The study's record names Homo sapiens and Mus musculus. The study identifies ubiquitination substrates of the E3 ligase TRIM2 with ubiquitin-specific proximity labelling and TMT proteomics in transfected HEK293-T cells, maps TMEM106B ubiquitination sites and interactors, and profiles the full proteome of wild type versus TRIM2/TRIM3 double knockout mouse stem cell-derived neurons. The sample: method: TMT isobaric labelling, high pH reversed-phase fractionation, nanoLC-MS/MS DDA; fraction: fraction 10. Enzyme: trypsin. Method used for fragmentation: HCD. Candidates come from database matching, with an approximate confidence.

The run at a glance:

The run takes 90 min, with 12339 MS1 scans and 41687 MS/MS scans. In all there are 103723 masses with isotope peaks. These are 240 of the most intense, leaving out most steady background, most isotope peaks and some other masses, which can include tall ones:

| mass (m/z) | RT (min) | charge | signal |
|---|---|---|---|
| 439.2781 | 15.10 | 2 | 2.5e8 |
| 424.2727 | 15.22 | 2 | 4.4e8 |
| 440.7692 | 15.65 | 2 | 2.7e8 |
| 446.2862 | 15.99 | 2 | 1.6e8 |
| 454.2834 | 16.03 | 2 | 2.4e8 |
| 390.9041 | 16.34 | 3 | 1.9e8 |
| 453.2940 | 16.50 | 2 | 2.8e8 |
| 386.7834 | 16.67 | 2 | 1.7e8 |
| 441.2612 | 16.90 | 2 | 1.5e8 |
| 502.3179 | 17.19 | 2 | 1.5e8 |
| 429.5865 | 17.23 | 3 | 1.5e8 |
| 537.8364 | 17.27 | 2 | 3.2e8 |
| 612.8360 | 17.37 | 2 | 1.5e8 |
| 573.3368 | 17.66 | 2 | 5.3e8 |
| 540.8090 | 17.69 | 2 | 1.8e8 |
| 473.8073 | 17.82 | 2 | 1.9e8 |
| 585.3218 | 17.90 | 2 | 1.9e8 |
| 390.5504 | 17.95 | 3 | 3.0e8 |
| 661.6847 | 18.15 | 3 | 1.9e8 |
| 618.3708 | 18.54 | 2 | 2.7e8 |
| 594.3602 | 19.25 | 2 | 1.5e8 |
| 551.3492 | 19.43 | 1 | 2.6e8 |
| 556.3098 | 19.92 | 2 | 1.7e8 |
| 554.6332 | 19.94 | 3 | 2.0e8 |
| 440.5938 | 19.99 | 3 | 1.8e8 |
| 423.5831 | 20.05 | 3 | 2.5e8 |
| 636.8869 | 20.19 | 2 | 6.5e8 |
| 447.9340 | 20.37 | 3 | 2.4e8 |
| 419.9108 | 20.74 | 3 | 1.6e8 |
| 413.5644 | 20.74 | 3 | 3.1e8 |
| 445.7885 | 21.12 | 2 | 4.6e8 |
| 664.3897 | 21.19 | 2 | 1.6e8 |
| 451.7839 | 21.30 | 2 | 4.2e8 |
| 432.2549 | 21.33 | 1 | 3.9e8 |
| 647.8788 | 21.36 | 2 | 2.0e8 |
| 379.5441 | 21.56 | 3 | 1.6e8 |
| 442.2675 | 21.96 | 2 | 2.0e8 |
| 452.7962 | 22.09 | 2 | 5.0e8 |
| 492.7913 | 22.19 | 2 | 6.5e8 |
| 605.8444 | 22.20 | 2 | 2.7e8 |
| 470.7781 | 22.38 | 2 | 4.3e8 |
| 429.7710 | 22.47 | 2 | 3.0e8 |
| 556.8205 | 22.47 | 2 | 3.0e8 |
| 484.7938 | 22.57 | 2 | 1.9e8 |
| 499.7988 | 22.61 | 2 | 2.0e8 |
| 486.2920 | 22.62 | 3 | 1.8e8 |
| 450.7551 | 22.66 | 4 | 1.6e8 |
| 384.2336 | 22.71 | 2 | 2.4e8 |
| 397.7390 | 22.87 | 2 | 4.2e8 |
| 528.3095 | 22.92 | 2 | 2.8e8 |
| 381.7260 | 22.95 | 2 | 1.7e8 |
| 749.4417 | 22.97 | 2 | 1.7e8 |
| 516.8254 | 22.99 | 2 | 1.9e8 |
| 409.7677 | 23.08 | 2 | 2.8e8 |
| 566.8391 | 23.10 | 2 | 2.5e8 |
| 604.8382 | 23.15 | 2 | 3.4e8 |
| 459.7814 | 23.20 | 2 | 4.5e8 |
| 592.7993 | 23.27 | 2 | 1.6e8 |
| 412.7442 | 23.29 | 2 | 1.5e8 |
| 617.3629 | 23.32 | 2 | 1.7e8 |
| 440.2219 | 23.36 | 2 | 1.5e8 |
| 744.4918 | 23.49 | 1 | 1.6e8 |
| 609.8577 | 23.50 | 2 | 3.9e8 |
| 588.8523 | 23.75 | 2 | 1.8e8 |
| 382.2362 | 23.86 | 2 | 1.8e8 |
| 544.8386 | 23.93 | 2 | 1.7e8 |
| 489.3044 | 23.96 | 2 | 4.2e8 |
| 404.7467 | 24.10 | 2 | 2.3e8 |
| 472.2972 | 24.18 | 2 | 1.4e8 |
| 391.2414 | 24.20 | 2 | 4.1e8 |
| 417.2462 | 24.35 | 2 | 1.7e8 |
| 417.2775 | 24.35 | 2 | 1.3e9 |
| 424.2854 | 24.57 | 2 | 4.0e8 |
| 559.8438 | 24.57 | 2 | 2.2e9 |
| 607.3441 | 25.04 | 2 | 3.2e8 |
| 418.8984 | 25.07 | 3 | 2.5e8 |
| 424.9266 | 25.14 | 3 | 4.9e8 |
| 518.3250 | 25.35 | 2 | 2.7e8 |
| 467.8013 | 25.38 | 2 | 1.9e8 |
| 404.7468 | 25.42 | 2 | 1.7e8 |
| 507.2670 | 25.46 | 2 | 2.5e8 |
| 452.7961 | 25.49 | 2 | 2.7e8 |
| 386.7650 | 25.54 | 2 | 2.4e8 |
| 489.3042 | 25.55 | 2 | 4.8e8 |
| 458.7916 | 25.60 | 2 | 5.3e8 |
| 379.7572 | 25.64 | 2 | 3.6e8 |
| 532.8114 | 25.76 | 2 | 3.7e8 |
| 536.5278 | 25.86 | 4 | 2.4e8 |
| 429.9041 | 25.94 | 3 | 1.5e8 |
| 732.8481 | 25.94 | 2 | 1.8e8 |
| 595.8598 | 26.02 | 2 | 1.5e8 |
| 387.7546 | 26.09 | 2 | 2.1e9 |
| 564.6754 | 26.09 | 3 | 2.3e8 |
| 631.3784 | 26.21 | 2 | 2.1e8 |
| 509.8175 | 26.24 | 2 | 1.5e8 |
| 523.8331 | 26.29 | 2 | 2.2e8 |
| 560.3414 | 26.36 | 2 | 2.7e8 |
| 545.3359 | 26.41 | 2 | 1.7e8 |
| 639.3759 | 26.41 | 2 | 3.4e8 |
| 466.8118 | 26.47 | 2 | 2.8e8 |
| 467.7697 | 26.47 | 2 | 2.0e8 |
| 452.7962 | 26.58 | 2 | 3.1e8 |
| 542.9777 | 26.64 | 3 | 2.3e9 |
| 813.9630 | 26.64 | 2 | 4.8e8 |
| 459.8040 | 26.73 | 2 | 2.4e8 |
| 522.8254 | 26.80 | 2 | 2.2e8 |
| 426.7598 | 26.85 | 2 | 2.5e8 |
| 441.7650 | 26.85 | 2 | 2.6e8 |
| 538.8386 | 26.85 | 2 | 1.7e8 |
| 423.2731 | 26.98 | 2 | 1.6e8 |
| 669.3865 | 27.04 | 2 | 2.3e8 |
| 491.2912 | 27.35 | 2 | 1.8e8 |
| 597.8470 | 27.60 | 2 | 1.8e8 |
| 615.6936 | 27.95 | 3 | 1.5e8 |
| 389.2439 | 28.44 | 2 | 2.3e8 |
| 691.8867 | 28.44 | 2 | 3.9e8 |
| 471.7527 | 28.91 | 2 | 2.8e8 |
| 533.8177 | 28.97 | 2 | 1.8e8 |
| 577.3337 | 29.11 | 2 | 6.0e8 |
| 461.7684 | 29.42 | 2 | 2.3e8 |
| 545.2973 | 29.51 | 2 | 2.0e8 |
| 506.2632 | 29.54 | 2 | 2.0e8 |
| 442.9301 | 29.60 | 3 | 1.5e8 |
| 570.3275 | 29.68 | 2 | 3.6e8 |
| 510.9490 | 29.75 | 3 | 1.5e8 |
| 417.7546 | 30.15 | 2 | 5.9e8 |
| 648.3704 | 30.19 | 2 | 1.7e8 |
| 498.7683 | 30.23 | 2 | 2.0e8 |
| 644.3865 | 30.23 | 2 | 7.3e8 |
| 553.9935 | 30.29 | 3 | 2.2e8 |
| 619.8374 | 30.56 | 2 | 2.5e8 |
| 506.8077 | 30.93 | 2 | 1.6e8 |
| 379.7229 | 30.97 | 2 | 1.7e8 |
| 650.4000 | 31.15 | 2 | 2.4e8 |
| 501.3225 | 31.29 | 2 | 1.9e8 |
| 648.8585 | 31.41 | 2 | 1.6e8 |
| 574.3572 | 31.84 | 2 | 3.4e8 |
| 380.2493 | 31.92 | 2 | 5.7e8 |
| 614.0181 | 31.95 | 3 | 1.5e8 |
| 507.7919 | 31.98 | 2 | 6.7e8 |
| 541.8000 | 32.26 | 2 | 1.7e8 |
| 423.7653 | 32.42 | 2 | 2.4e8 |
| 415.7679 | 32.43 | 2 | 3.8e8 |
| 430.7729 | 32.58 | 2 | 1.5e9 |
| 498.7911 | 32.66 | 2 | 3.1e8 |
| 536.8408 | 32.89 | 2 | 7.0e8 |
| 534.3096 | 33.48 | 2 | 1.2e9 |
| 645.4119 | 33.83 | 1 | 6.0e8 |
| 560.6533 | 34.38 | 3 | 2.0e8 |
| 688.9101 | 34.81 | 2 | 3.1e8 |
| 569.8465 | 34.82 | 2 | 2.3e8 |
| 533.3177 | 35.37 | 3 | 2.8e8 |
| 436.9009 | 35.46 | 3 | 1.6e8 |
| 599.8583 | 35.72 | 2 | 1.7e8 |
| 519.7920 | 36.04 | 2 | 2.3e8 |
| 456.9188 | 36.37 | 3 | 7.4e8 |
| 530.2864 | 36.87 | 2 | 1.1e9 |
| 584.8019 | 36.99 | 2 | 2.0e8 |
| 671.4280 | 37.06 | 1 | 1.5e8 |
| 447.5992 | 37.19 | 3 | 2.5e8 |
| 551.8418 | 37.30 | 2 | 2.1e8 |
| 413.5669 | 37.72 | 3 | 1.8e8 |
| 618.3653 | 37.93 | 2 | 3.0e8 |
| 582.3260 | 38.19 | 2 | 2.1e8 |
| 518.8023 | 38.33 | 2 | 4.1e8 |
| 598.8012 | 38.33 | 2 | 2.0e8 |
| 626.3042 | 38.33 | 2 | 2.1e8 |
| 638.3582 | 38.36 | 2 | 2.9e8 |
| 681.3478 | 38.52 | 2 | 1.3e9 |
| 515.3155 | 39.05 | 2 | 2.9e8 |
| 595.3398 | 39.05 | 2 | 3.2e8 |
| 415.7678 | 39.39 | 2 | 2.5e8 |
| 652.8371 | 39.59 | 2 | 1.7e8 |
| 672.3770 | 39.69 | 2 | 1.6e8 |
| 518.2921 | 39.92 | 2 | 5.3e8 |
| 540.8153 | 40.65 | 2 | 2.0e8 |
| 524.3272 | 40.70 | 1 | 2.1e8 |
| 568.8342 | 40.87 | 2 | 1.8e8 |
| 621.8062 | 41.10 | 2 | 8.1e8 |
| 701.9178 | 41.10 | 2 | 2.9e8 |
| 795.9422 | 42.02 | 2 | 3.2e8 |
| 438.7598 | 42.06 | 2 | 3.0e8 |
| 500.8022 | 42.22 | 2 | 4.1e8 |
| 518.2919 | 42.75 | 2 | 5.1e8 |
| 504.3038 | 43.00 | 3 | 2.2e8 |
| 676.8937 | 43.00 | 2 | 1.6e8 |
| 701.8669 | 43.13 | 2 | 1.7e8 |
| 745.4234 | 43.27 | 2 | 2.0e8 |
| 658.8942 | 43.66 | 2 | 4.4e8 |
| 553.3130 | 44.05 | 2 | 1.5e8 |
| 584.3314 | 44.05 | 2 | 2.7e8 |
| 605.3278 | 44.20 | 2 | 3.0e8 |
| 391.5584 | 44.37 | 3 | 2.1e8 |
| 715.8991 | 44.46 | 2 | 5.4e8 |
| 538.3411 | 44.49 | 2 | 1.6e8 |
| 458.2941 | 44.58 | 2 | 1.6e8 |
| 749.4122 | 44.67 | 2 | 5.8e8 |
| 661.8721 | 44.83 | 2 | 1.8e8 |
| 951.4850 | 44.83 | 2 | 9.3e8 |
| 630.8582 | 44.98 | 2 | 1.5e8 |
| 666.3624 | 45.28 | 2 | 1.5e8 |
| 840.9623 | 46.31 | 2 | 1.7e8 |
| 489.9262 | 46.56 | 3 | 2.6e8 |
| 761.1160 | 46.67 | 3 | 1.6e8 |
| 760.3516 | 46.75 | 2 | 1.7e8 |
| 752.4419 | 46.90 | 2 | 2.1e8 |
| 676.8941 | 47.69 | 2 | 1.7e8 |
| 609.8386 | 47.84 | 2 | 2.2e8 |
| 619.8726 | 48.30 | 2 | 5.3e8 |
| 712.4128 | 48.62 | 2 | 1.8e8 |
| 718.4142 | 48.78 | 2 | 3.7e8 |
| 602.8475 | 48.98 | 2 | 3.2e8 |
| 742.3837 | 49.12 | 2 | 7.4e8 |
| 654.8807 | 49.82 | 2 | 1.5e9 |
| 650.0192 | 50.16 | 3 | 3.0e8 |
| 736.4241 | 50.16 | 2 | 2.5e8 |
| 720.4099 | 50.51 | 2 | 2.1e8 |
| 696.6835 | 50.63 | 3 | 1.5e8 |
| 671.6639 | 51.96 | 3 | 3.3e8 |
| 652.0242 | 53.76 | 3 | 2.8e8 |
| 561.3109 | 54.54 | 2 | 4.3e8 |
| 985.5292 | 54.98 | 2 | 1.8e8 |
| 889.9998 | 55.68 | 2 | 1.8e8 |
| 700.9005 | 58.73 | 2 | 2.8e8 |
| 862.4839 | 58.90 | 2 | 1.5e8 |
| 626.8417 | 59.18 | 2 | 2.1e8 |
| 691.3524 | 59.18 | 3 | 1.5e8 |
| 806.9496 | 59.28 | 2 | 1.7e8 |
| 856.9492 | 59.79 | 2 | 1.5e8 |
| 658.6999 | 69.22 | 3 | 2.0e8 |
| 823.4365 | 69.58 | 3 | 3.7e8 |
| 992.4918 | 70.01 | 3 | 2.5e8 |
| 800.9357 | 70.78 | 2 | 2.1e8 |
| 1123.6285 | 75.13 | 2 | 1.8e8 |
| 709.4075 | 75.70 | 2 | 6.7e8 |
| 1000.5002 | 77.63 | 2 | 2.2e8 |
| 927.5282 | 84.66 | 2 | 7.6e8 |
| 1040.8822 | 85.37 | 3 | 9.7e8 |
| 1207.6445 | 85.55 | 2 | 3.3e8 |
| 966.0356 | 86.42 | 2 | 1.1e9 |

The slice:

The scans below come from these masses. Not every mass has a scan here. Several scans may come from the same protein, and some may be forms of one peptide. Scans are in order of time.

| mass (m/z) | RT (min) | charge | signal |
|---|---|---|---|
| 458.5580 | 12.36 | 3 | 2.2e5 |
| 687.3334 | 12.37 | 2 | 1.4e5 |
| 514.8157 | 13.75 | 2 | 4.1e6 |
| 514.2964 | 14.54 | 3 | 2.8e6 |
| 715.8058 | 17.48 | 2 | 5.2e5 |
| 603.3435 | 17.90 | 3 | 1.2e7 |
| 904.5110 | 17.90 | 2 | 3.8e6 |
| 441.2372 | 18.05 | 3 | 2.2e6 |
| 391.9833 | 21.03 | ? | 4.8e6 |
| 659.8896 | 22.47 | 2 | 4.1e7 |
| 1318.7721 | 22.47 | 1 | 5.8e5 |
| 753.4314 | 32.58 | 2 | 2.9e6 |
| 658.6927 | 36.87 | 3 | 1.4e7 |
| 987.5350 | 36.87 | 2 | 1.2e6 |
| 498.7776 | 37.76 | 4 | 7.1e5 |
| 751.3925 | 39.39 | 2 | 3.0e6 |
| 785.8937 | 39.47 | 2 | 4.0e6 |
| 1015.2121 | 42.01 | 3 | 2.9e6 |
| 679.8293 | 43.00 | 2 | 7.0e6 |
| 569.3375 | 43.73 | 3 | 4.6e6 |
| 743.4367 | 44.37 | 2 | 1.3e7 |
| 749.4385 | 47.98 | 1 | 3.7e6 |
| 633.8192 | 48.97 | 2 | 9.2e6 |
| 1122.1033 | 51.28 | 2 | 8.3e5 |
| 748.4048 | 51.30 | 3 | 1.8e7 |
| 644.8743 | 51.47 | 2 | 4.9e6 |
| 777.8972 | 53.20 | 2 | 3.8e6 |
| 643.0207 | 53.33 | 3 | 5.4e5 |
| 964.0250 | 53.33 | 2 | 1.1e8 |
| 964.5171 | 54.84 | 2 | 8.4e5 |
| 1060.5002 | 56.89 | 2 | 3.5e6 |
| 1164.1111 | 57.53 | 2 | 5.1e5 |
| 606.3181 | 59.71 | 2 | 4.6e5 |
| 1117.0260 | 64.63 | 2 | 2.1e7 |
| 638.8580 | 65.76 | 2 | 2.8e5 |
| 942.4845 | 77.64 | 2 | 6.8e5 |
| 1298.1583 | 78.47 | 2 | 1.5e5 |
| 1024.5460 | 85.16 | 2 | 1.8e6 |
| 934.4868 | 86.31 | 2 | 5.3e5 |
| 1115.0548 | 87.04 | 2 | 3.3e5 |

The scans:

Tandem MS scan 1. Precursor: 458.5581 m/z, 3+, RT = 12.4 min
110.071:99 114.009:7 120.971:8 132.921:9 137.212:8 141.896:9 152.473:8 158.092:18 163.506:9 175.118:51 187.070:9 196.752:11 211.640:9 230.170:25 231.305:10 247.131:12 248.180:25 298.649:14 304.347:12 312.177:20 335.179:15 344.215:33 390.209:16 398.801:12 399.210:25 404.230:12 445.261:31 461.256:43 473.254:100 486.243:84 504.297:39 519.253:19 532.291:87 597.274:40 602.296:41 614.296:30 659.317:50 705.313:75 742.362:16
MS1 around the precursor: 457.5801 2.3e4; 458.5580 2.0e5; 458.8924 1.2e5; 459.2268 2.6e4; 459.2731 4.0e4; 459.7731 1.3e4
Top hit: (tmt)-NEEGTQSSHR, 0.99
Peak identities: {"110.071": "immonium H", "158.092": "y1-NH3", "175.118": "y1", "187.070": "EG internal", "230.170": "intact tag", "298.649": "y5-H2O++", "312.177": "y2", "344.215": "b1", "399.210": "y3", "445.261": "a2", "473.254": "b2", "486.243": "y4", "597.274": "y5-NH3", "602.296": "b3", "614.296": "y5", "659.317": "b4", "742.362": "b5-H2O"}

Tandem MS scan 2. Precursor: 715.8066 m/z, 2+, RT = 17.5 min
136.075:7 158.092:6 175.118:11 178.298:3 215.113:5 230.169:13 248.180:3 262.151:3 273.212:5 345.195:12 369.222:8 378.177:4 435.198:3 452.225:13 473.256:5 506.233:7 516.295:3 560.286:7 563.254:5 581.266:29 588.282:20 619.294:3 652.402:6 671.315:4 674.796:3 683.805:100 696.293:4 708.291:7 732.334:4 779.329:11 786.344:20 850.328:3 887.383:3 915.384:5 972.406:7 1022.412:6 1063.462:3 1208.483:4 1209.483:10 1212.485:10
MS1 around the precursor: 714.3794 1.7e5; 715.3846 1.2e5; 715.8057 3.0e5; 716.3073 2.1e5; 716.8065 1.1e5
Top hit: (tmt)-DQDM(ox)DEGYGR, 0.99
Peak identities: {"136.075": "immonium Y", "158.092": "y1-NH3", "175.118": "y1", "215.113": "y2-NH3", "230.169": "intact tag", "345.195": "b1", "378.177": "y3-NH3", "435.198": "y4-NH3", "452.225": "y4", "473.256": "b2", "560.286": "a3", "563.254": "y5-H2O", "581.266": "y5", "588.282": "b3", "671.315": "b4-CH4SO", "683.805": "p-CH4SO++", "696.293": "y6", "779.329": "y7-CH4SO", "786.344": "b5-CH4SO", "915.384": "b6-CH4SO", "972.406": "b7-CH4SO", "1022.412": "y9-CH4SO"}

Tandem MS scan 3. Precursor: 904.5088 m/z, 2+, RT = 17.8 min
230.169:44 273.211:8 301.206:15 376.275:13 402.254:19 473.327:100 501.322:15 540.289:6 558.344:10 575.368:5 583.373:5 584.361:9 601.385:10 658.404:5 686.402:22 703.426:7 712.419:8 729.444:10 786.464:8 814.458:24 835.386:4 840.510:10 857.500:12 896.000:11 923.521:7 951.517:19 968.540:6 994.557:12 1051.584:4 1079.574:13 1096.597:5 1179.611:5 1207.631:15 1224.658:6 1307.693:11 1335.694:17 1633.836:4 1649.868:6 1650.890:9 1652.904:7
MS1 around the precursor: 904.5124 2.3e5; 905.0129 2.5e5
Top hit: (tmt)-ATVGQQHQQQPK(tmt), 0.99
Peak identities: {"230.169": "intact tag", "273.211": "a1", "301.206": "b1", "376.275": "y1", "402.254": "b2", "473.327": "y2", "501.322": "b3", "540.289": "b8++", "558.344": "b4", "583.373": "y3-H2O", "584.361": "y3-NH3", "601.385": "y3", "658.404": "a5", "686.402": "b5", "712.419": "y4-NH3", "729.444": "y4", "786.464": "a6", "814.458": "b6", "857.500": "y5", "896.000": "p-NH3++", "923.521": "a7", "951.517": "b7", "994.557": "y6", "1051.584": "a8", "1079.574": "b8", "1207.631": "b9", "1307.693": "y9", "1335.694": "b10"}

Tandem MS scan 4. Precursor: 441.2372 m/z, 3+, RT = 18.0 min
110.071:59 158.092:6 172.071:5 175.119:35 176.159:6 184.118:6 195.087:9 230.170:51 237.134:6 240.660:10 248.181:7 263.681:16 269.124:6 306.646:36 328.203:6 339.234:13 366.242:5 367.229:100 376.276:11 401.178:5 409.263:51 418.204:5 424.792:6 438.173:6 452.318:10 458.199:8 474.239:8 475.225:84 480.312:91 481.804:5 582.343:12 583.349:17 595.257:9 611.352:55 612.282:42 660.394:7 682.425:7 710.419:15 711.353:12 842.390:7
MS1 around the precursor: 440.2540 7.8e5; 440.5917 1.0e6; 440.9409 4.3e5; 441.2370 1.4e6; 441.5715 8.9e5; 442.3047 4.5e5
Top hit: (tmt)-HLMVHGNER, 0.99
Peak identities: {"110.071": "immonium H", "158.092": "y1-NH3", "172.071": "GN internal", "175.119": "y1", "184.118": "b1++", "195.087": "HG internal", "230.170": "intact tag", "237.134": "VH internal", "240.660": "b2++", "306.646": "y5++", "339.234": "a1", "367.229": "b1", "401.178": "y3-NH3", "418.204": "y3", "438.173": "HGNE internal", "452.318": "a2", "458.199": "y4-NH3", "475.225": "y4", "480.312": "b2", "595.257": "y5-NH3", "611.352": "b3", "612.282": "y5", "682.425": "a4", "710.419": "b4", "711.353": "y6", "842.390": "y7"}

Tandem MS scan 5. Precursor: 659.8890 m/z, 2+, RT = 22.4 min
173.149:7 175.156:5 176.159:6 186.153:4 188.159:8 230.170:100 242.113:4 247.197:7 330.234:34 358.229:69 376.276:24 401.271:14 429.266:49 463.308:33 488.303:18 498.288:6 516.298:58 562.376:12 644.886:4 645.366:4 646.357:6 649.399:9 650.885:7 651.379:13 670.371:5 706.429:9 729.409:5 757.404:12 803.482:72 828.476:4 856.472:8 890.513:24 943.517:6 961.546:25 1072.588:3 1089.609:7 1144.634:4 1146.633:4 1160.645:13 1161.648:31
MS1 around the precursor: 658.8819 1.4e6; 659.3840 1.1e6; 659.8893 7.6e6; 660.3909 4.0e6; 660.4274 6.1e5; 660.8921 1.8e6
Top hit: (tmt)-QASPGSVSK(tmt), 0.99
Peak identities: {"230.170": "intact tag", "242.113": "SPG internal", "330.234": "a1", "358.229": "b1", "376.276": "y1", "401.271": "a2", "429.266": "b2", "463.308": "y2", "488.303": "a3", "498.288": "b3-H2O", "516.298": "b3", "562.376": "y3", "650.885": "p-H2O++", "651.379": "p-NH3++", "670.371": "b5", "706.429": "y5", "729.409": "a6", "757.404": "b6", "803.482": "y6", "828.476": "a7", "856.472": "b7", "890.513": "y7", "961.546": "y8"}

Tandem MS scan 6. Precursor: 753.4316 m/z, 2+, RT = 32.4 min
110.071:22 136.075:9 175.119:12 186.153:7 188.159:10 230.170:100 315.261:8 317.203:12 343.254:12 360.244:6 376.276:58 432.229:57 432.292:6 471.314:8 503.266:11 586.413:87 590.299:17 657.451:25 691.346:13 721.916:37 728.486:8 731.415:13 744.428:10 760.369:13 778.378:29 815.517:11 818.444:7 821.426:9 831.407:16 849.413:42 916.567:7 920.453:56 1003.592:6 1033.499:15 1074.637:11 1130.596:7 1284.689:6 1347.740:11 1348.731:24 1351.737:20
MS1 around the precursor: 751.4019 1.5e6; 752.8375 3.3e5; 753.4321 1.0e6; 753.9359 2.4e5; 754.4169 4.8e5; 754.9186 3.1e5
Top hit: (tmt)-SDASTSAAPLK(tmt), 0.99
Peak identities: {"230.170": "intact tag", "317.203": "b1", "376.276": "y1", "432.229": "b2", "503.266": "b3", "586.413": "y3", "590.299": "b4", "657.451": "y4", "691.346": "b5", "728.486": "y5", "744.428": "p-H2O++", "760.369": "b6-H2O", "778.378": "b6", "815.517": "y6", "821.426": "a7", "831.407": "b7-H2O", "849.413": "b7", "916.567": "y7", "920.453": "b8", "1003.592": "y8", "1074.637": "y9", "1130.596": "b10"}

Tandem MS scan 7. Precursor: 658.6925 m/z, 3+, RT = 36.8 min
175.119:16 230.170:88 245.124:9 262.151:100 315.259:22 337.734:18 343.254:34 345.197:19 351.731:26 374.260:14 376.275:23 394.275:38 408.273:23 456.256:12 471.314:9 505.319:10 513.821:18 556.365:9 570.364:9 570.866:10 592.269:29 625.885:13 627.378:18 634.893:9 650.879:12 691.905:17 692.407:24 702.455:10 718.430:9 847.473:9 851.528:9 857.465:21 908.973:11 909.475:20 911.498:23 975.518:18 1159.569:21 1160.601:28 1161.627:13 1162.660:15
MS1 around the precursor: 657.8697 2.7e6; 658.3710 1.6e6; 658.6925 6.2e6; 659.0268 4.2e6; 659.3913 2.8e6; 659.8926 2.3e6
Top hit: (tmt)-DK(tmt)IPGGLQDSQDSR, 0.99
Peak identities: {"175.119": "y1", "230.170": "intact tag", "245.124": "y2-NH3", "262.151": "y2", "345.197": "b1", "351.731": "b2++", "408.273": "b3++", "513.821": "b6++", "570.364": "b7++", "570.866": "b7++ isotope", "592.269": "y5", "625.885": "b8-NH3++", "691.905": "b9++", "692.407": "b9++ isotope", "702.455": "b2"}

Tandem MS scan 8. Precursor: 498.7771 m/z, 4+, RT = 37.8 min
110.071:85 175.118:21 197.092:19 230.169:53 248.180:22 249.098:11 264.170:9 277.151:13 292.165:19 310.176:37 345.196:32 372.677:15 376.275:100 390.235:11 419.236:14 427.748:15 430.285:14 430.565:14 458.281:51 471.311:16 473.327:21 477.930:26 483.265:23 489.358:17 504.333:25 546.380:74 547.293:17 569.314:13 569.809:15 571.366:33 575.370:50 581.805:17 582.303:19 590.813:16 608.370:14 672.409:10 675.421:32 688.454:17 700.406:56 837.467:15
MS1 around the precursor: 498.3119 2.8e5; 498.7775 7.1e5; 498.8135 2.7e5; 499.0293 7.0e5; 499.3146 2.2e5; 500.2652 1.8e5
Top hit: (tmt)-DLLEHQQSHEGLK(tmt), 0.99
Peak identities: {"110.071": "immonium H", "230.169": "intact tag", "345.196": "b1", "376.275": "y1", "419.236": "b5++", "430.285": "a2", "458.281": "b2", "483.265": "b6++", "489.358": "y2", "546.380": "y3", "547.293": "b7++", "569.314": "y8-H2O++", "569.809": "y8-NH3++", "571.366": "b3", "581.805": "b8-H2O++", "582.303": "b8-NH3++", "590.813": "b8++", "672.409": "a4", "675.421": "y4", "700.406": "b4", "837.467": "b5"}

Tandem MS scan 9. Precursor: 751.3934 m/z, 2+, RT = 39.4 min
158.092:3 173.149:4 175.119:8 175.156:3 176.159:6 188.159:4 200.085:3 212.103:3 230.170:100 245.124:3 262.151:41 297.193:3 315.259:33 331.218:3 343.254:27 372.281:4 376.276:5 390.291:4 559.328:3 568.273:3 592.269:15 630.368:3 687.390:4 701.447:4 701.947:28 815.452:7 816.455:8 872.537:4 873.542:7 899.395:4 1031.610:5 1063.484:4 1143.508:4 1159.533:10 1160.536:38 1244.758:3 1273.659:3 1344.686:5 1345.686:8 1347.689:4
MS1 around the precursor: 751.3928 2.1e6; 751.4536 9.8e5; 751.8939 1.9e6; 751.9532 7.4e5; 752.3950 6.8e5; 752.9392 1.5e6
Relative to scan 7, this peptide measures about 472.28 Da lighter. Recurring here: scan 7's y1, y2 and y5.
Top hit: (tmt)-IPGGLQDSQDSR, 0.90
Peak identities: {"158.092": "y1-NH3", "175.119": "y1", "212.103": "PGG internal", "230.170": "intact tag", "245.124": "y2-NH3", "262.151": "y2", "315.259": "a1", "343.254": "b1", "568.273": "PGGLQD internal", "592.269": "y5", "1159.533": "y11"}

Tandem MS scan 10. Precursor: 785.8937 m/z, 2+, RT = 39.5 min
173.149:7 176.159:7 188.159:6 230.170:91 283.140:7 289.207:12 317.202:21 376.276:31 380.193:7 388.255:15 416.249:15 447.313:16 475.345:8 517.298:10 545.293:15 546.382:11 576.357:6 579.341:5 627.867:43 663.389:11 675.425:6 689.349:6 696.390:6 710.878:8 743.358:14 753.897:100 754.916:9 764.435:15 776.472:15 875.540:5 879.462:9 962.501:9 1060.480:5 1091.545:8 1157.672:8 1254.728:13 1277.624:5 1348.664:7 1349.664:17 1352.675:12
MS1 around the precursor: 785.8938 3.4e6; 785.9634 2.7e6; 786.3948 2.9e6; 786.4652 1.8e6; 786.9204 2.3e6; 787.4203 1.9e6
Top hit: (tmt)-WEM(ox)DTSEAK(tmt), 0.99
Peak identities: {"230.170": "intact tag", "376.276": "y1", "388.255": "a1", "416.249": "b1", "447.313": "y2", "517.298": "a2", "545.293": "b2", "576.357": "y3", "663.389": "y4", "743.358": "b4-CH4SO", "753.897": "p-CH4SO++", "764.435": "y5", "879.462": "y6", "962.501": "y7-CH4SO", "1060.480": "b7-CH4SO", "1091.545": "y8-CH4SO"}
Probably co-isolated: (tmt)-SPPGQVTEAVK(tmt), charge 2, m/z 785.96; its peaks: y2 475.345, y3 546.382, y4 675.425, b5 696.390, y5 776.472, y6 875.540, y9 1157.672, y10 1254.728

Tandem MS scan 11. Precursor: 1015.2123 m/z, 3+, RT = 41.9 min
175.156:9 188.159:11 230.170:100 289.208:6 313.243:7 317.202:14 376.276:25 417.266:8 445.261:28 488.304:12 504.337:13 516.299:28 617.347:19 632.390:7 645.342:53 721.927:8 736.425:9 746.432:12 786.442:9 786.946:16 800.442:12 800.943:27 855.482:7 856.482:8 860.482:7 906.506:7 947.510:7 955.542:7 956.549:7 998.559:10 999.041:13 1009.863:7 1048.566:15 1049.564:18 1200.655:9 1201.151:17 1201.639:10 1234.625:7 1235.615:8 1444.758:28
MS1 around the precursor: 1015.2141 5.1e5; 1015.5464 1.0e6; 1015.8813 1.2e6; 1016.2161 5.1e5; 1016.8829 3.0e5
Top hit: (tmt)-SQAEPLSGNK(tmt)EPLADTSNNQQK(tmt), 0.99
Peak identities: {"230.170": "intact tag", "289.208": "a1", "317.202": "b1", "376.276": "y1", "417.266": "a2", "445.261": "b2", "488.304": "a3", "504.337": "y2", "516.299": "b3", "617.347": "a4", "632.390": "y3", "645.342": "b4", "746.432": "y4", "800.442": "b11++", "855.482": "b6", "860.482": "y5", "947.510": "y6", "998.559": "b15++", "1048.566": "y7", "1049.564": "y7 isotope", "1234.625": "y9", "1444.758": "y11"}

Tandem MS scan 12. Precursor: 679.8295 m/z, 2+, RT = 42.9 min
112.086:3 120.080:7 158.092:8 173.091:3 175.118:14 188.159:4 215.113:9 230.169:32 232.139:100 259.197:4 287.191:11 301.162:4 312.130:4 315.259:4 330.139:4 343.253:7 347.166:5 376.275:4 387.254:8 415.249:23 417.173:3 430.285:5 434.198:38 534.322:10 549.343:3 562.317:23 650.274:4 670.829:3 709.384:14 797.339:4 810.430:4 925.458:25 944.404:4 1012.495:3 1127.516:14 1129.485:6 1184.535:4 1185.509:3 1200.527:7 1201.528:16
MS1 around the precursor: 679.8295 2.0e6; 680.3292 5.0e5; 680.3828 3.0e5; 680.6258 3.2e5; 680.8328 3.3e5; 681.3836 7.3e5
Top hit: (tmt)-GQFFTDSN(deam)GR, 0.99
Peak identities: {"112.086": "immonium R-NH3", "120.080": "immonium F", "158.092": "y1-NH3", "175.118": "y1", "215.113": "y2-NH3", "230.169": "intact tag", "232.139": "y2", "259.197": "a1", "287.191": "b1", "330.139": "y3-NH3", "347.166": "y3", "387.254": "a2", "415.249": "b2", "417.173": "y4-NH3", "434.198": "y4", "534.322": "a3", "562.317": "b3", "650.274": "y6", "670.829": "p-H2O++", "709.384": "b4", "797.339": "y7", "810.430": "b5", "925.458": "b6", "944.404": "y8", "1012.495": "b7", "1127.516": "b8", "1184.535": "b9"}

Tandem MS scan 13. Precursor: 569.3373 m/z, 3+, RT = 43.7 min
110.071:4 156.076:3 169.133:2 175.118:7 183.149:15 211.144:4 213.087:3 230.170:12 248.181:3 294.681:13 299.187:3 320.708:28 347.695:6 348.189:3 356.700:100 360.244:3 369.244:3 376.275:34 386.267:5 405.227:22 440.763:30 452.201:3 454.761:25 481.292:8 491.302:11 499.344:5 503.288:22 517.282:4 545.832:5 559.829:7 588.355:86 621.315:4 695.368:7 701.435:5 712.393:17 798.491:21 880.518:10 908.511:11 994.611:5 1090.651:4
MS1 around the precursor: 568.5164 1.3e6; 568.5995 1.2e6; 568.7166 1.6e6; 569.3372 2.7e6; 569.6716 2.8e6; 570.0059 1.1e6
Top hit: (tmt)-RPNDPVPIPDK(tmt), 0.99
Peak identities: {"183.149": "PI-CO internal", "211.144": "PI internal", "213.087": "DP internal", "230.170": "intact tag", "294.681": "y3++", "299.187": "b3++", "347.695": "b4-H2O++", "348.189": "b4-NH3++", "356.700": "b4++", "376.275": "y1", "386.267": "b1", "405.227": "b5++", "454.761": "b6++", "491.302": "y2", "503.288": "b7++", "559.829": "b8++", "588.355": "y3", "695.368": "b4-NH3", "701.435": "y4", "712.393": "b4", "798.491": "y5", "880.518": "a6", "908.511": "b6", "994.611": "y7"}

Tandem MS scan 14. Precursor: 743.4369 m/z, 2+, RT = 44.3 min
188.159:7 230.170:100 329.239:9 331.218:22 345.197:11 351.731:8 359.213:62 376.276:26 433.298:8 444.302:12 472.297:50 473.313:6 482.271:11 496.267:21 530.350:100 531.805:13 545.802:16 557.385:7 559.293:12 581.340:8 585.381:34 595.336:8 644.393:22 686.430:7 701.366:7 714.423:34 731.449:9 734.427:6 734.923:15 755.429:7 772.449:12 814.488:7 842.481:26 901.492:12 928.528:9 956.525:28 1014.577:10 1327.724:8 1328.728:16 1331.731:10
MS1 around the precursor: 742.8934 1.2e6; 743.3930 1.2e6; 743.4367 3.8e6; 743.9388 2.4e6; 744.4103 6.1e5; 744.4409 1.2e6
Top hit: (tmt)-ELLEQNPGK(tmt), 0.99
Peak identities: {"230.170": "intact tag", "331.218": "a1", "359.213": "b1", "376.276": "y1", "433.298": "y2", "444.302": "a2", "472.297": "b2", "530.350": "y3", "557.385": "a3", "585.381": "b3", "644.393": "y4", "686.430": "a4", "714.423": "b4", "734.427": "p-H2O++", "734.923": "p-NH3++", "755.429": "y5-NH3", "772.449": "y5", "814.488": "a5", "842.481": "b5", "901.492": "y6", "928.528": "a6", "956.525": "b6", "1014.577": "y7"}

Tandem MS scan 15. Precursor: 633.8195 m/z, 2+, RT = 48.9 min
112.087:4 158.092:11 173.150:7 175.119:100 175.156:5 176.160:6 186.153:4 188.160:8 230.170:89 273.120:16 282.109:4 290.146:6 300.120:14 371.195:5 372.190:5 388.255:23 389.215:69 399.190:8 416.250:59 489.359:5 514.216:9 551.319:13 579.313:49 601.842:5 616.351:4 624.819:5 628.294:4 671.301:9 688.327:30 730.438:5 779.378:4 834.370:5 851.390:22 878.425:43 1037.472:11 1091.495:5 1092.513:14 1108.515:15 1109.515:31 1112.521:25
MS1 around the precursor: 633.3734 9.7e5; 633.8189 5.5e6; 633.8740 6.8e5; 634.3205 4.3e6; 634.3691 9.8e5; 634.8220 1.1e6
Top hit: (tmt)-WYPSDVDR, 0.99
Peak identities: {"112.087": "immonium R-NH3", "158.092": "y1-NH3", "175.119": "y1", "230.170": "intact tag", "273.120": "y2-NH3", "282.109": "PSD-H2O internal", "290.146": "y2", "300.120": "PSD internal", "372.190": "y3-NH3", "388.255": "a1", "389.215": "y3", "399.190": "PSDV internal", "416.250": "b1", "514.216": "PSDVD internal", "551.319": "a2", "579.313": "b2", "624.819": "p-H2O++", "671.301": "y6-NH3", "688.327": "y6", "834.370": "y7-NH3", "851.390": "y7", "878.425": "b5", "1092.513": "b7"}

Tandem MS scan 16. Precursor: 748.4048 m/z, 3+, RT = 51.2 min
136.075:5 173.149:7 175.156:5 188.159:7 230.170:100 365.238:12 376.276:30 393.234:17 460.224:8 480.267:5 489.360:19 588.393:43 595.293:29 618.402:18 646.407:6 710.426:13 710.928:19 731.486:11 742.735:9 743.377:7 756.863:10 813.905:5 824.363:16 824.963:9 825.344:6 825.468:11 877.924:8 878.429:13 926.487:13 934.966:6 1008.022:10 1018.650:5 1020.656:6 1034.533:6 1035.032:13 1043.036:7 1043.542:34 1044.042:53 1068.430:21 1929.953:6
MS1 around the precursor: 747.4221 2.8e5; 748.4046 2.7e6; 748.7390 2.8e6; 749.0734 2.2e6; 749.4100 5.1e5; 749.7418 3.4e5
Top hit: (tmt)-YSDNDEDSK(tmt)IELK(tmt), 0.99
Peak identities: {"136.075": "immonium Y", "230.170": "intact tag", "365.238": "a1", "376.276": "y1", "393.234": "b1", "480.267": "b2", "489.360": "y2", "588.393": "y6++", "595.293": "b3", "618.402": "y3", "710.426": "y8++", "710.928": "y8++ isotope", "731.486": "y4", "742.735": "p-NH3+++", "756.863": "b9++", "824.363": "b5", "824.963": "y10++", "825.468": "y10++ isotope", "877.924": "b11++", "878.429": "b11++ isotope", "1068.430": "b7"}

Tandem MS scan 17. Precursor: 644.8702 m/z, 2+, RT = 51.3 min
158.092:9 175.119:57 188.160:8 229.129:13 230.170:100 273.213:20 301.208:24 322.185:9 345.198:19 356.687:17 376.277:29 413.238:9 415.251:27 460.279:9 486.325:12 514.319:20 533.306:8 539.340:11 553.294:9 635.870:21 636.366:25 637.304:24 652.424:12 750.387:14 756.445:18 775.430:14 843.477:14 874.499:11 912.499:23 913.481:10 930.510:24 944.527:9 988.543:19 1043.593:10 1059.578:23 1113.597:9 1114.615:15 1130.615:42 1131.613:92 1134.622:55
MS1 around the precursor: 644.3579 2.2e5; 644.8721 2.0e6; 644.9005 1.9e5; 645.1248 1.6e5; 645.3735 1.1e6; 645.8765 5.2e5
Top hit: (tmt)-ANVELSSLAR, 0.90
Peak identities: {"158.092": "y1-NH3", "175.119": "y1", "229.129": "y2-NH3", "230.170": "intact tag", "273.213": "a1", "301.208": "b1", "415.251": "b2", "486.325": "a3", "514.319": "b3", "533.306": "y5", "635.870": "p-H2O++", "636.366": "p-NH3++", "756.445": "b5", "775.430": "y7", "843.477": "b6", "874.499": "y8", "912.499": "b7-H2O", "913.481": "b7-NH3", "930.510": "b7", "988.543": "y9", "1043.593": "b8"}

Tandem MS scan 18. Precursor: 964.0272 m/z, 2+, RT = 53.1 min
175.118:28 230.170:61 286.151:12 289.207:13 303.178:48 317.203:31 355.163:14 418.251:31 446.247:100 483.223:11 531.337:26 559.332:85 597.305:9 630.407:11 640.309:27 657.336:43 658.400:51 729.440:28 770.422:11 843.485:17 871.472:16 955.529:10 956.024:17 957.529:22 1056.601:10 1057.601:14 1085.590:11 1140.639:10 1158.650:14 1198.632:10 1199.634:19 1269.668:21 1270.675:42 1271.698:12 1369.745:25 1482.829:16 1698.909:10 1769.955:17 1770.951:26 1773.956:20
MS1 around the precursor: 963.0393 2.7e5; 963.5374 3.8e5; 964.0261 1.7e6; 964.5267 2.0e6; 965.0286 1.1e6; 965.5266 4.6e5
Top hit: (tmt)-SELVANNVTLPAGEQR, 0.99
Peak identities: {"175.118": "y1", "230.170": "intact tag", "286.151": "y2-NH3", "289.207": "a1", "303.178": "y2", "317.203": "b1", "355.163": "PAGE internal", "418.251": "a2", "446.247": "b2", "483.223": "PAGEQ internal", "531.337": "a3", "559.332": "b3", "630.407": "a4", "640.309": "y6-NH3", "657.336": "y6", "658.400": "b4", "729.440": "b5", "770.422": "y7", "843.485": "b6", "871.472": "y8", "955.529": "p-NH3++", "956.024": "p-NH3++ isotope", "957.529": "b7", "1056.601": "b8", "1198.632": "y11", "1269.668": "y12"}

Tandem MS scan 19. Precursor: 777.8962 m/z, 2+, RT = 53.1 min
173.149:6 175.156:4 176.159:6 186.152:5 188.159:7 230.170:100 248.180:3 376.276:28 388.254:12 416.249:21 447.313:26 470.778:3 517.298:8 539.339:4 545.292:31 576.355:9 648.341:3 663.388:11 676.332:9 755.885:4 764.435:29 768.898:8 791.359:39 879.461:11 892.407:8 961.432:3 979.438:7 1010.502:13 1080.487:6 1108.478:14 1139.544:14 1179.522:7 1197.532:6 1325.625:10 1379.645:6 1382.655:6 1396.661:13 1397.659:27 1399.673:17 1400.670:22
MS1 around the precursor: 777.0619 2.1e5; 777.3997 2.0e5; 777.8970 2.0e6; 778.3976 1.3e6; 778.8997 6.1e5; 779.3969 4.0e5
Compared with scan 10, the neutral mass is about 15.99 Da lighter. Shared peaks include that scan's b1, b2, y1, y2, y3, y4, y5 and y6.
Top hit: (tmt)-WEMDTSEAK(tmt), 0.99
Peak identities: {"230.170": "intact tag", "376.276": "y1", "388.254": "a1", "416.249": "b1", "447.313": "y2", "517.298": "a2", "545.292": "b2", "576.355": "y3", "648.341": "a3", "663.388": "y4", "676.332": "b3", "764.435": "y5", "768.898": "p-H2O++", "791.359": "b4", "879.461": "y6", "892.407": "b5", "961.432": "b6-H2O", "979.438": "b6", "1010.502": "y7", "1080.487": "a7", "1108.478": "b7", "1139.544": "y8", "1179.522": "b8"}

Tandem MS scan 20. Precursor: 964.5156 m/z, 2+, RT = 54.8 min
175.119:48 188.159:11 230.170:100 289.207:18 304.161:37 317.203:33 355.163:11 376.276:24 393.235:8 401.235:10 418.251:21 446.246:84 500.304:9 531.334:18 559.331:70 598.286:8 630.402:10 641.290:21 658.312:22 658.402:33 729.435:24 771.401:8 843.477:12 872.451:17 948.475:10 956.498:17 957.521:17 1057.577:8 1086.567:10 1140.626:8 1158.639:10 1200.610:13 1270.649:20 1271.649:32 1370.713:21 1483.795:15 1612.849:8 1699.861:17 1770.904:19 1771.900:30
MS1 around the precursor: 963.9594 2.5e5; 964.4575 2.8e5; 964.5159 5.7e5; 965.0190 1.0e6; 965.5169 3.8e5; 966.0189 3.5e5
Compared with scan 18, this peptide measures about 0.98 Da heavier. Shared peaks include that scan's b1, b2, b3, b4, b5, b6, b7 and y1. Moved by the same mass: scan 18's y2 to 304.161, y6 to 658.312, y7 to 771.401, y8 to 872.451, y12 to 1270.649.
Top hit: (tmt)-SELVANNVTLPAGEQ(deam)R, 0.98
Peak identities: {"175.119": "y1", "230.170": "intact tag", "289.207": "a1", "304.161": "y2", "317.203": "b1", "355.163": "PAGE internal", "418.251": "a2", "446.246": "b2", "531.334": "a3", "559.331": "b3", "630.402": "a4", "641.290": "y6-NH3", "658.312": "y6", "658.402": "b4", "729.435": "b5", "771.401": "y7", "843.477": "b6", "872.451": "y8", "957.521": "b7", "1270.649": "y12"}

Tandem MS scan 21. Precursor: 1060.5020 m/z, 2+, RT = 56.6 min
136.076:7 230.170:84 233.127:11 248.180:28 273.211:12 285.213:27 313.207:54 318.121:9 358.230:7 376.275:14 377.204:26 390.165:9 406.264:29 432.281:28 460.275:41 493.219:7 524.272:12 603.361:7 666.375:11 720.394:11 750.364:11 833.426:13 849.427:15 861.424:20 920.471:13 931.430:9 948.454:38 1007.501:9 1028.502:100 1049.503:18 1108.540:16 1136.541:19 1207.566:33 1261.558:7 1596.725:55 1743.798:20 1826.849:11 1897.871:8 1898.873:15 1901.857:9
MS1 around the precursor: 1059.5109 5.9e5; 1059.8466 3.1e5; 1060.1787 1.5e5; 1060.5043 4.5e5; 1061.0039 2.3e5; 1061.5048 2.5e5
Top hit: (tmt)-M(ox)FPYEASTPTGISASC(cam)R, 0.99
Peak identities: {"136.076": "immonium Y", "230.170": "intact tag", "318.121": "y2-NH3", "377.204": "b1", "390.165": "PYE internal", "460.275": "b2-CH4SO", "493.219": "y4", "524.272": "b2", "720.394": "b4-CH4SO", "849.427": "b5-CH4SO", "920.471": "b6-CH4SO", "931.430": "y9-NH3", "948.454": "y9", "1007.501": "b7-CH4SO", "1028.502": "p-CH4SO++", "1049.503": "y10", "1136.541": "y11", "1207.566": "y12", "1596.725": "y15", "1743.798": "y16"}

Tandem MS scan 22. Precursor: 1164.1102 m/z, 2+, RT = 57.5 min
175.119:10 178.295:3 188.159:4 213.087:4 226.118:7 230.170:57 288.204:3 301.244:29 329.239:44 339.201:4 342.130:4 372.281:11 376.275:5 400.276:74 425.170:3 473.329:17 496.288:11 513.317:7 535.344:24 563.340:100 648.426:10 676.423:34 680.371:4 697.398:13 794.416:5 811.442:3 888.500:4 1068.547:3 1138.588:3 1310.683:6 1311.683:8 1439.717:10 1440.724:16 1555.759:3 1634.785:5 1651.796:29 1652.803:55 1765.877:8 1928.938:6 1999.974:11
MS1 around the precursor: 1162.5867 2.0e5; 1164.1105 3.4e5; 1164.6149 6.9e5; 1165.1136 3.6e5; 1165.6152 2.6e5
Top hit: (tmt)-VAYIPDETAAQQNPSPQLR, 0.99
Peak identities: {"175.119": "y1", "213.087": "PD internal", "226.118": "PQ internal", "230.170": "intact tag", "288.204": "y2", "301.244": "a1", "329.239": "b1", "339.201": "PQL internal", "342.130": "PDE internal", "372.281": "a2", "400.276": "b2", "496.288": "y4-NH3", "513.317": "y4", "535.344": "a3", "563.340": "b3", "648.426": "a4", "676.423": "b4", "680.371": "y6-NH3", "697.398": "y6", "794.416": "y7-NH3", "811.442": "y7", "888.500": "b6", "1138.588": "y10", "1310.683": "y12", "1311.683": "y12 isotope", "1439.717": "y13", "1440.724": "y13 isotope", "1634.785": "y15-NH3", "1651.796": "y15", "1652.803": "y15 isotope"}

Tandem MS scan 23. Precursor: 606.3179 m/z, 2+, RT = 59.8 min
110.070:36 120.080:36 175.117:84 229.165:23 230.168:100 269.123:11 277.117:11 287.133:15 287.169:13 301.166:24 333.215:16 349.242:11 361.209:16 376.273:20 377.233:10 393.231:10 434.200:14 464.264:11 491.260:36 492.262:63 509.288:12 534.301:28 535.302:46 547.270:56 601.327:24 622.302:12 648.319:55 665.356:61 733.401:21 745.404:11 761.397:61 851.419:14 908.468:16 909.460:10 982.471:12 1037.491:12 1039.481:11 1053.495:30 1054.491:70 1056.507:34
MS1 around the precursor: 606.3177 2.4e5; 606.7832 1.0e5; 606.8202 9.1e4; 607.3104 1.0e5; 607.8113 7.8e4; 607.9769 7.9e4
Top hit: (tmt)-MADTLFER, 0.99
Peak identities: {"120.080": "immonium F", "175.117": "y1", "230.168": "intact tag", "287.133": "y2-NH3", "333.215": "a1", "361.209": "b1", "434.200": "y3-NH3", "547.270": "b3", "648.319": "b4", "665.356": "y5", "733.401": "a5", "761.397": "b5", "851.419": "y7", "908.468": "b6"}

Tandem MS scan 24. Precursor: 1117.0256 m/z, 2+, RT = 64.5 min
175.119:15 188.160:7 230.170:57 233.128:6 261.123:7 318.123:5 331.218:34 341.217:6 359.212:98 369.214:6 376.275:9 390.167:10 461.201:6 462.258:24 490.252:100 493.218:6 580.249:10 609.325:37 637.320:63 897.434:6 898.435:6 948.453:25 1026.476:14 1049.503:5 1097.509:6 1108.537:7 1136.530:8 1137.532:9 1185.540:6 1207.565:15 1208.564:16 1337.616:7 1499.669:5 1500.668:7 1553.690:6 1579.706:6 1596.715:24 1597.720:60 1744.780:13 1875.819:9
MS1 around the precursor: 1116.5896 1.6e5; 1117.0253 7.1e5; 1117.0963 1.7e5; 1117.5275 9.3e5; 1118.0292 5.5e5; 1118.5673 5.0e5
Against scan 21, the neutral mass is about 113.05 Da heavier. The peaks in common include scan 21's y4, y9, y10, y11, y12 and y15. Moved by the same mass: that scan's b1 to 490.252 (b2 here), b2 to 637.320 (b3 here).
Top hit: (tmt)-EMFPYEASTPTGISASC(cam)R, 0.99
Peak identities: {"175.119": "y1", "230.170": "intact tag", "233.128": "PY-CO internal", "261.123": "PY internal", "318.123": "y2-NH3", "331.218": "a1", "359.212": "b1", "369.214": "PTGI internal", "390.167": "PYE internal", "461.201": "PYEA internal", "462.258": "a2", "490.252": "b2", "493.218": "y4", "580.249": "y5", "609.325": "a3", "637.320": "b3", "897.434": "b5", "898.435": "b5 isotope", "948.453": "y9", "1026.476": "b6", "1049.503": "y10", "1097.509": "b7", "1136.530": "y11", "1137.532": "y11 isotope", "1207.565": "y12", "1208.564": "y12 isotope", "1499.669": "y14", "1500.668": "y14 isotope", "1579.706": "y15-NH3", "1596.715": "y15"}

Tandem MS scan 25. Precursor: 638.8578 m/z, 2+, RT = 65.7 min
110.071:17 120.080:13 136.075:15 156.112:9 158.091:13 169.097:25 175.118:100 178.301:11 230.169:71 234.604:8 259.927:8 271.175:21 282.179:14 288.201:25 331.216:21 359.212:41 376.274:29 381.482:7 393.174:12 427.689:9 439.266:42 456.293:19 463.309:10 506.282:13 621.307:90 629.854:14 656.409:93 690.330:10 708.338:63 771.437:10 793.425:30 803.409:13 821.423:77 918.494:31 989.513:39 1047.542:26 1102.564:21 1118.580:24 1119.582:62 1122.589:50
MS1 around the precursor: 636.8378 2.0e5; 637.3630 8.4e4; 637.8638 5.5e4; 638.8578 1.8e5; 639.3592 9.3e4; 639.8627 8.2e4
Top hit: (tmt)-EFDSLPALR, 0.99
Peak identities: {"120.080": "immonium F", "158.091": "y1-NH3", "169.097": "PA internal", "175.118": "y1", "230.169": "intact tag", "271.175": "y2-NH3", "282.179": "LPA internal", "288.201": "y2", "331.216": "a1", "359.212": "b1", "439.266": "y4-NH3", "456.293": "y4", "506.282": "b2", "621.307": "b3", "629.854": "p-H2O++", "656.409": "y6", "690.330": "b4-H2O", "708.338": "b4", "771.437": "y7", "793.425": "a5", "803.409": "b5-H2O", "821.423": "b5", "989.513": "b7"}

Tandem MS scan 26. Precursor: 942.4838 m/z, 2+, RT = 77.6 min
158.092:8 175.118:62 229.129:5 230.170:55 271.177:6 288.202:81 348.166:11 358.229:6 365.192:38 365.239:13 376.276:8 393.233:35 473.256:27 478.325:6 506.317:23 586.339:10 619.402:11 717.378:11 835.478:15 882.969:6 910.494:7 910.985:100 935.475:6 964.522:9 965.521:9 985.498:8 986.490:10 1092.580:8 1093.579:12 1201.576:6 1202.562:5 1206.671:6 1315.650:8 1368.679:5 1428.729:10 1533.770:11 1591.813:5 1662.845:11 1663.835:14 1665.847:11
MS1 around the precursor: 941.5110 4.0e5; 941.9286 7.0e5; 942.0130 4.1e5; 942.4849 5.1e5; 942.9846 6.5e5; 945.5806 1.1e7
Top hit: (tmt)-YLLTDEQIM(ox)EDLR, 0.99
Peak identities: {"158.092": "y1-NH3", "175.118": "y1", "230.170": "intact tag", "271.177": "y2-NH3", "288.202": "y2", "365.239": "a1", "393.233": "b1", "478.325": "a2", "506.317": "b2", "619.402": "b3", "835.478": "b5", "964.522": "b6", "965.521": "b6 isotope", "985.498": "y8-CH4SO", "1092.580": "b7", "1201.576": "y10-CH4SO"}

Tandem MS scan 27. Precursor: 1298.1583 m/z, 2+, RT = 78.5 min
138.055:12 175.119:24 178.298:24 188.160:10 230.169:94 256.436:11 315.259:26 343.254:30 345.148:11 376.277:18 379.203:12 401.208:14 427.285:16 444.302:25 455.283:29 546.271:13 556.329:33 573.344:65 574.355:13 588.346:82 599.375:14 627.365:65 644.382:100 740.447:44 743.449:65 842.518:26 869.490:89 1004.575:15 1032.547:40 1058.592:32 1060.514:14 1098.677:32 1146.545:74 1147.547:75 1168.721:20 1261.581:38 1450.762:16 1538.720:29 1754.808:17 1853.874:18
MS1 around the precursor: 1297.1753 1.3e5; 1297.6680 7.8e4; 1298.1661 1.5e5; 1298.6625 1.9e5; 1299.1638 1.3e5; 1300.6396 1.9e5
Top hit: (tmt)-LTEAVVTDYLN(deam)SGNANDAVSGVR, 0.75 or (tmt)-LTEAVVTDYLNSGN(deam)ANDAVSGVR, 0.10 or (tmt)-LTEAVVTDYLNSGNAN(deam)DAVSGVR, 0.10
Same sequence; the site is what is uncertain.
Peak identities (first sequence): {"175.119": "y1", "230.169": "intact tag", "315.259": "a1", "343.254": "b1", "444.302": "b2", "573.344": "b3", "588.346": "y6", "644.382": "b4", "743.449": "b5", "842.518": "b6", "1058.592": "b8", "1146.545": "y12", "1147.547": "y12 isotope", "1261.581": "y13"}

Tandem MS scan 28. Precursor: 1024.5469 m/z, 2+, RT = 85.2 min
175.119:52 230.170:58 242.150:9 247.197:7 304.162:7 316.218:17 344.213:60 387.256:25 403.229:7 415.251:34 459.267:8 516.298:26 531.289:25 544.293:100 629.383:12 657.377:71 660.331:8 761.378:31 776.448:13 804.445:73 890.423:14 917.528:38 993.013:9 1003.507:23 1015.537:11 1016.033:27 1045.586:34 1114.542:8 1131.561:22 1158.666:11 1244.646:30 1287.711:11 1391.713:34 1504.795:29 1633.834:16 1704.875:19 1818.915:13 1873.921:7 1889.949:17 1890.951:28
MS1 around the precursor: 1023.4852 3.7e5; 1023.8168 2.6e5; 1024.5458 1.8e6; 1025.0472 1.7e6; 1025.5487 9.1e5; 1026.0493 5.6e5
Top hit: (tmt)-NAELFLQLETEQVER, 0.99
Peak identities: {"175.119": "y1", "230.170": "intact tag", "242.150": "LQ internal", "304.162": "y2", "316.218": "a1", "344.213": "b1", "387.256": "a2", "403.229": "y3", "415.251": "b2", "516.298": "a3", "531.289": "y4", "544.293": "b3", "629.383": "a4", "657.377": "b4", "660.331": "y5", "761.378": "y6", "776.448": "a5", "804.445": "b5", "890.423": "y7", "917.528": "b6", "1003.507": "y8", "1015.537": "p-H2O++", "1016.033": "p-NH3++", "1045.586": "b7", "1114.542": "y9-NH3", "1131.561": "y9", "1158.666": "b8", "1244.646": "y10", "1287.711": "b9", "1391.713": "y11", "1504.795": "y12", "1633.834": "y13", "1704.875": "y14"}

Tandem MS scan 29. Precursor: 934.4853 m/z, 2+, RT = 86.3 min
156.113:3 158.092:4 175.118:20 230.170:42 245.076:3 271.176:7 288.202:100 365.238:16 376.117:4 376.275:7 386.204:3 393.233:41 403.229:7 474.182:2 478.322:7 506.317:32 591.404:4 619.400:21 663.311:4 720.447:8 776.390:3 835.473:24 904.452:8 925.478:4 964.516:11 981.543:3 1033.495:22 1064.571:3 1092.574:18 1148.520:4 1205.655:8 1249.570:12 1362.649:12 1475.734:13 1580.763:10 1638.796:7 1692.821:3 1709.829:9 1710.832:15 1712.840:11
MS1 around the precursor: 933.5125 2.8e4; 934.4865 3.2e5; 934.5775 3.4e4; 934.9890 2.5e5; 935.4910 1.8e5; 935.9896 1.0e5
Compared with scan 26, the neutral mass is about 16.00 Da lighter. Recurring here: scan 26's b1, b2, b3, b5, b6, b7, y1 and y2.
Top hit: (tmt)-YLLTDEQIMEDLR, 0.99
Peak identities: {"158.092": "y1-NH3", "175.118": "y1", "230.170": "intact tag", "245.076": "DE internal", "271.176": "y2-NH3", "288.202": "y2", "365.238": "a1", "376.117": "MED internal", "386.204": "y3-NH3", "393.233": "b1", "403.229": "y3", "474.182": "TDEQ internal", "478.322": "a2", "506.317": "b2", "591.404": "a3", "619.400": "b3", "663.311": "y5", "720.447": "b4", "776.390": "y6", "835.473": "b5", "904.452": "y7", "925.478": "p-H2O++", "964.516": "b6", "1033.495": "y8", "1092.574": "b7", "1148.520": "y9", "1205.655": "b8", "1249.570": "y10", "1362.649": "y11", "1475.734": "y12", "1580.763": "b11"}

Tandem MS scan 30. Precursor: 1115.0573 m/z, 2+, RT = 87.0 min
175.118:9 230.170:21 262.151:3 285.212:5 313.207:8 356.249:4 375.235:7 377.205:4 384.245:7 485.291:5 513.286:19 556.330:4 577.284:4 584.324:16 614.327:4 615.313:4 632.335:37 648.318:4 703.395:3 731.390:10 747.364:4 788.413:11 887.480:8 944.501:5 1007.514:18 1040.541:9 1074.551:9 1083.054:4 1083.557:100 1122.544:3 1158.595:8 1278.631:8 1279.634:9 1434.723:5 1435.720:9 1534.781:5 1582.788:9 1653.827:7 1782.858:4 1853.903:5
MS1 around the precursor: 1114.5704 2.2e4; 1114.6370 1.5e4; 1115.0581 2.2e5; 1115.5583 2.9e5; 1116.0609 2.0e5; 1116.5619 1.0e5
Top hit: (tmt)-M(ox)AEAFGVGVDFIDQELSR, 0.99
Peak identities: {"175.118": "y1", "230.170": "intact tag", "262.151": "y2", "375.235": "y3", "377.205": "b1", "384.245": "b2-CH4SO", "513.286": "b3-CH4SO", "577.284": "b3", "584.324": "b4-CH4SO", "614.327": "y5-H2O", "615.313": "y5-NH3", "632.335": "y5", "648.318": "b4", "731.390": "b5-CH4SO", "747.364": "y6", "788.413": "b6-CH4SO", "887.480": "b7-CH4SO", "944.501": "b8-CH4SO", "1007.514": "y8", "1083.054": "p-CH4SO++", "1122.544": "y9", "1158.595": "b10-CH4SO", "1278.631": "y11", "1279.634": "y11 isotope", "1434.723": "y13"}

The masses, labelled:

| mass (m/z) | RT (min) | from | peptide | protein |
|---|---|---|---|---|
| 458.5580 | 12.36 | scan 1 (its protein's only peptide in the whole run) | (tmt)-NEEGTQSSHR | Tmem175 (rests on one peptide) |
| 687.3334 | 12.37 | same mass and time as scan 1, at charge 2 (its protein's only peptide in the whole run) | (tmt)-NEEGTQSSHR | Tmem175 (rests on one peptide) |
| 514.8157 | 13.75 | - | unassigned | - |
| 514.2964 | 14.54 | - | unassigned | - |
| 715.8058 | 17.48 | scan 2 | (tmt)-DQDM(ox)DEGYGR | Ylpm1 |
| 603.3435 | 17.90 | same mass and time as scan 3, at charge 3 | (tmt)-ATVGQQHQQQPK(tmt) | Ylpm1 |
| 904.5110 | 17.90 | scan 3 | (tmt)-ATVGQQHQQQPK(tmt) | Ylpm1 |
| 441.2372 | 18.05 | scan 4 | (tmt)-HLMVHGNER | Snap91 |
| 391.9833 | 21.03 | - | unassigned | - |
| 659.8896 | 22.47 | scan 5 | (tmt)-QASPGSVSK(tmt) | Igf2bp3 |
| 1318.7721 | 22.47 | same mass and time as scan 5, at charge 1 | (tmt)-QASPGSVSK(tmt) | Igf2bp3 |
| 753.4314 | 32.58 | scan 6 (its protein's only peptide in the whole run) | (tmt)-SDASTSAAPLK(tmt) | Pex26 (rests on one peptide) |
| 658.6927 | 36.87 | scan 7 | (tmt)-DK(tmt)IPGGLQDSQDSR | Ylpm1 |
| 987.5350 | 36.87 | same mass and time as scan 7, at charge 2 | (tmt)-DK(tmt)IPGGLQDSQDSR | Ylpm1 |
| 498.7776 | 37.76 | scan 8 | (tmt)-DLLEHQQSHEGLK(tmt) | Zfp646 |
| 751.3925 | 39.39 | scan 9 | (tmt)-IPGGLQDSQDSR | Ylpm1 |
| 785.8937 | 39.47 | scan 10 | (tmt)-WEM(ox)DTSEAK(tmt) | Ylpm1 |
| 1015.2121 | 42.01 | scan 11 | (tmt)-SQAEPLSGNK(tmt)EPLADTSNNQQK(tmt) | Ylpm1 |
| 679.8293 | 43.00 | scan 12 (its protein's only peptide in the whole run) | (tmt)-GQFFTDSN(deam)GR | Man2b1 (rests on one peptide) |
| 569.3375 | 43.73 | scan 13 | (tmt)-RPNDPVPIPDK(tmt) | Suds3 |
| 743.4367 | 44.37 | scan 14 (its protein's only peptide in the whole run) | (tmt)-ELLEQNPGK(tmt) | Tbc1d10b (rests on one peptide) |
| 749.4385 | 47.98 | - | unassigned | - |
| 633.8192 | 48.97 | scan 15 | (tmt)-WYPSDVDR | Ylpm1 |
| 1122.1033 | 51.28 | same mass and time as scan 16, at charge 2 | (tmt)-YSDNDEDSK(tmt)IELK(tmt) | Tmpo |
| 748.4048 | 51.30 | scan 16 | (tmt)-YSDNDEDSK(tmt)IELK(tmt) | Tmpo |
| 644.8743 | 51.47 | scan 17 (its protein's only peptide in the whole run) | (tmt)-ANVELSSLAR | Anp32e (rests on one peptide) |
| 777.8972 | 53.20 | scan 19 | (tmt)-WEMDTSEAK(tmt) | Ylpm1 |
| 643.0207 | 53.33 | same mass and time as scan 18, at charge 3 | (tmt)-SELVANNVTLPAGEQR | Tmpo |
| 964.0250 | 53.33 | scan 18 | (tmt)-SELVANNVTLPAGEQR | Tmpo |
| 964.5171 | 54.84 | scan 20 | (tmt)-SELVANNVTLPAGEQ(deam)R | Tmpo |
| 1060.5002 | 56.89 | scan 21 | (tmt)-M(ox)FPYEASTPTGISASC(cam)R | Tmpo |
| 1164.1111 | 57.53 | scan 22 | (tmt)-VAYIPDETAAQQNPSPQLR | Igf2bp3 |
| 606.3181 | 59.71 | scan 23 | (tmt)-MADTLFER | Snap91 |
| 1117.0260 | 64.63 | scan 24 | (tmt)-EMFPYEASTPTGISASC(cam)R | Tmpo |
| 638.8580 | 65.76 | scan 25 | (tmt)-EFDSLPALR | Zfp646 (or a close relative) |
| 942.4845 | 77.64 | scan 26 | (tmt)-YLLTDEQIM(ox)EDLR | Suds3 |
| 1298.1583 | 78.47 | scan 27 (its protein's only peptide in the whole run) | (tmt)-LTEAVVTDYLN(deam)SGNANDAVSGVR (site uncertain) | Eif4g2 (rests on one peptide) |
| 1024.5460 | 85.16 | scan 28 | (tmt)-NAELFLQLETEQVER | Suds3 |
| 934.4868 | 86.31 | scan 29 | (tmt)-YLLTDEQIMEDLR | Suds3 |
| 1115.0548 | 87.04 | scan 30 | (tmt)-M(ox)AEAFGVGVDFIDQELSR | Psmd6 |

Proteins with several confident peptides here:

- Scans 2, 3, 7, 9, 10, 11, 15 and 19: 7 peptides of YLP motif-containing protein 1 (Ylpm1, D3YWX2). These scans cover residues 837-848, 853-874, 1087-1100, 1266-1275, 1400-1407 and 2038-2046 of its 2139 residues.
- Scans 4 and 23: 2 peptides of Clathrin coat assembly protein AP180 (Snap91, Q61548). These scans cover residues 59-66 and 84-92 of its 901 residues.
- Scans 5 and 22: 2 peptides of Insulin-like growth factor 2 mRNA-binding protein 3 (Igf2bp3, Q9CPN8). These scans cover residues 151-169 and 182-190 of its 579 residues.
- Scans 8 and 25: 2 peptides of Zinc finger protein 646 (Zfp646, Q6NV66). These scans cover residues 300-312 and 841-849 of its 1788 residues. 1 of the peptides could also come from a close relative.
- Scans 13, 26, 28 and 29: 3 peptides of Sin3 histone deacetylase corepressor complex component SDS3 (Suds3, Q8BR65). These scans cover residues 112-126, 188-198 and 209-221 of its 328 residues.
- Scans 16, 18, 20, 21 and 24: 4 peptides of Lamina-associated polypeptide 2, isoforms beta/delta/epsilon/gamma (Tmpo, Q61029). These scans cover residues 18-33, 182-194 and 346-363 of its 452 residues.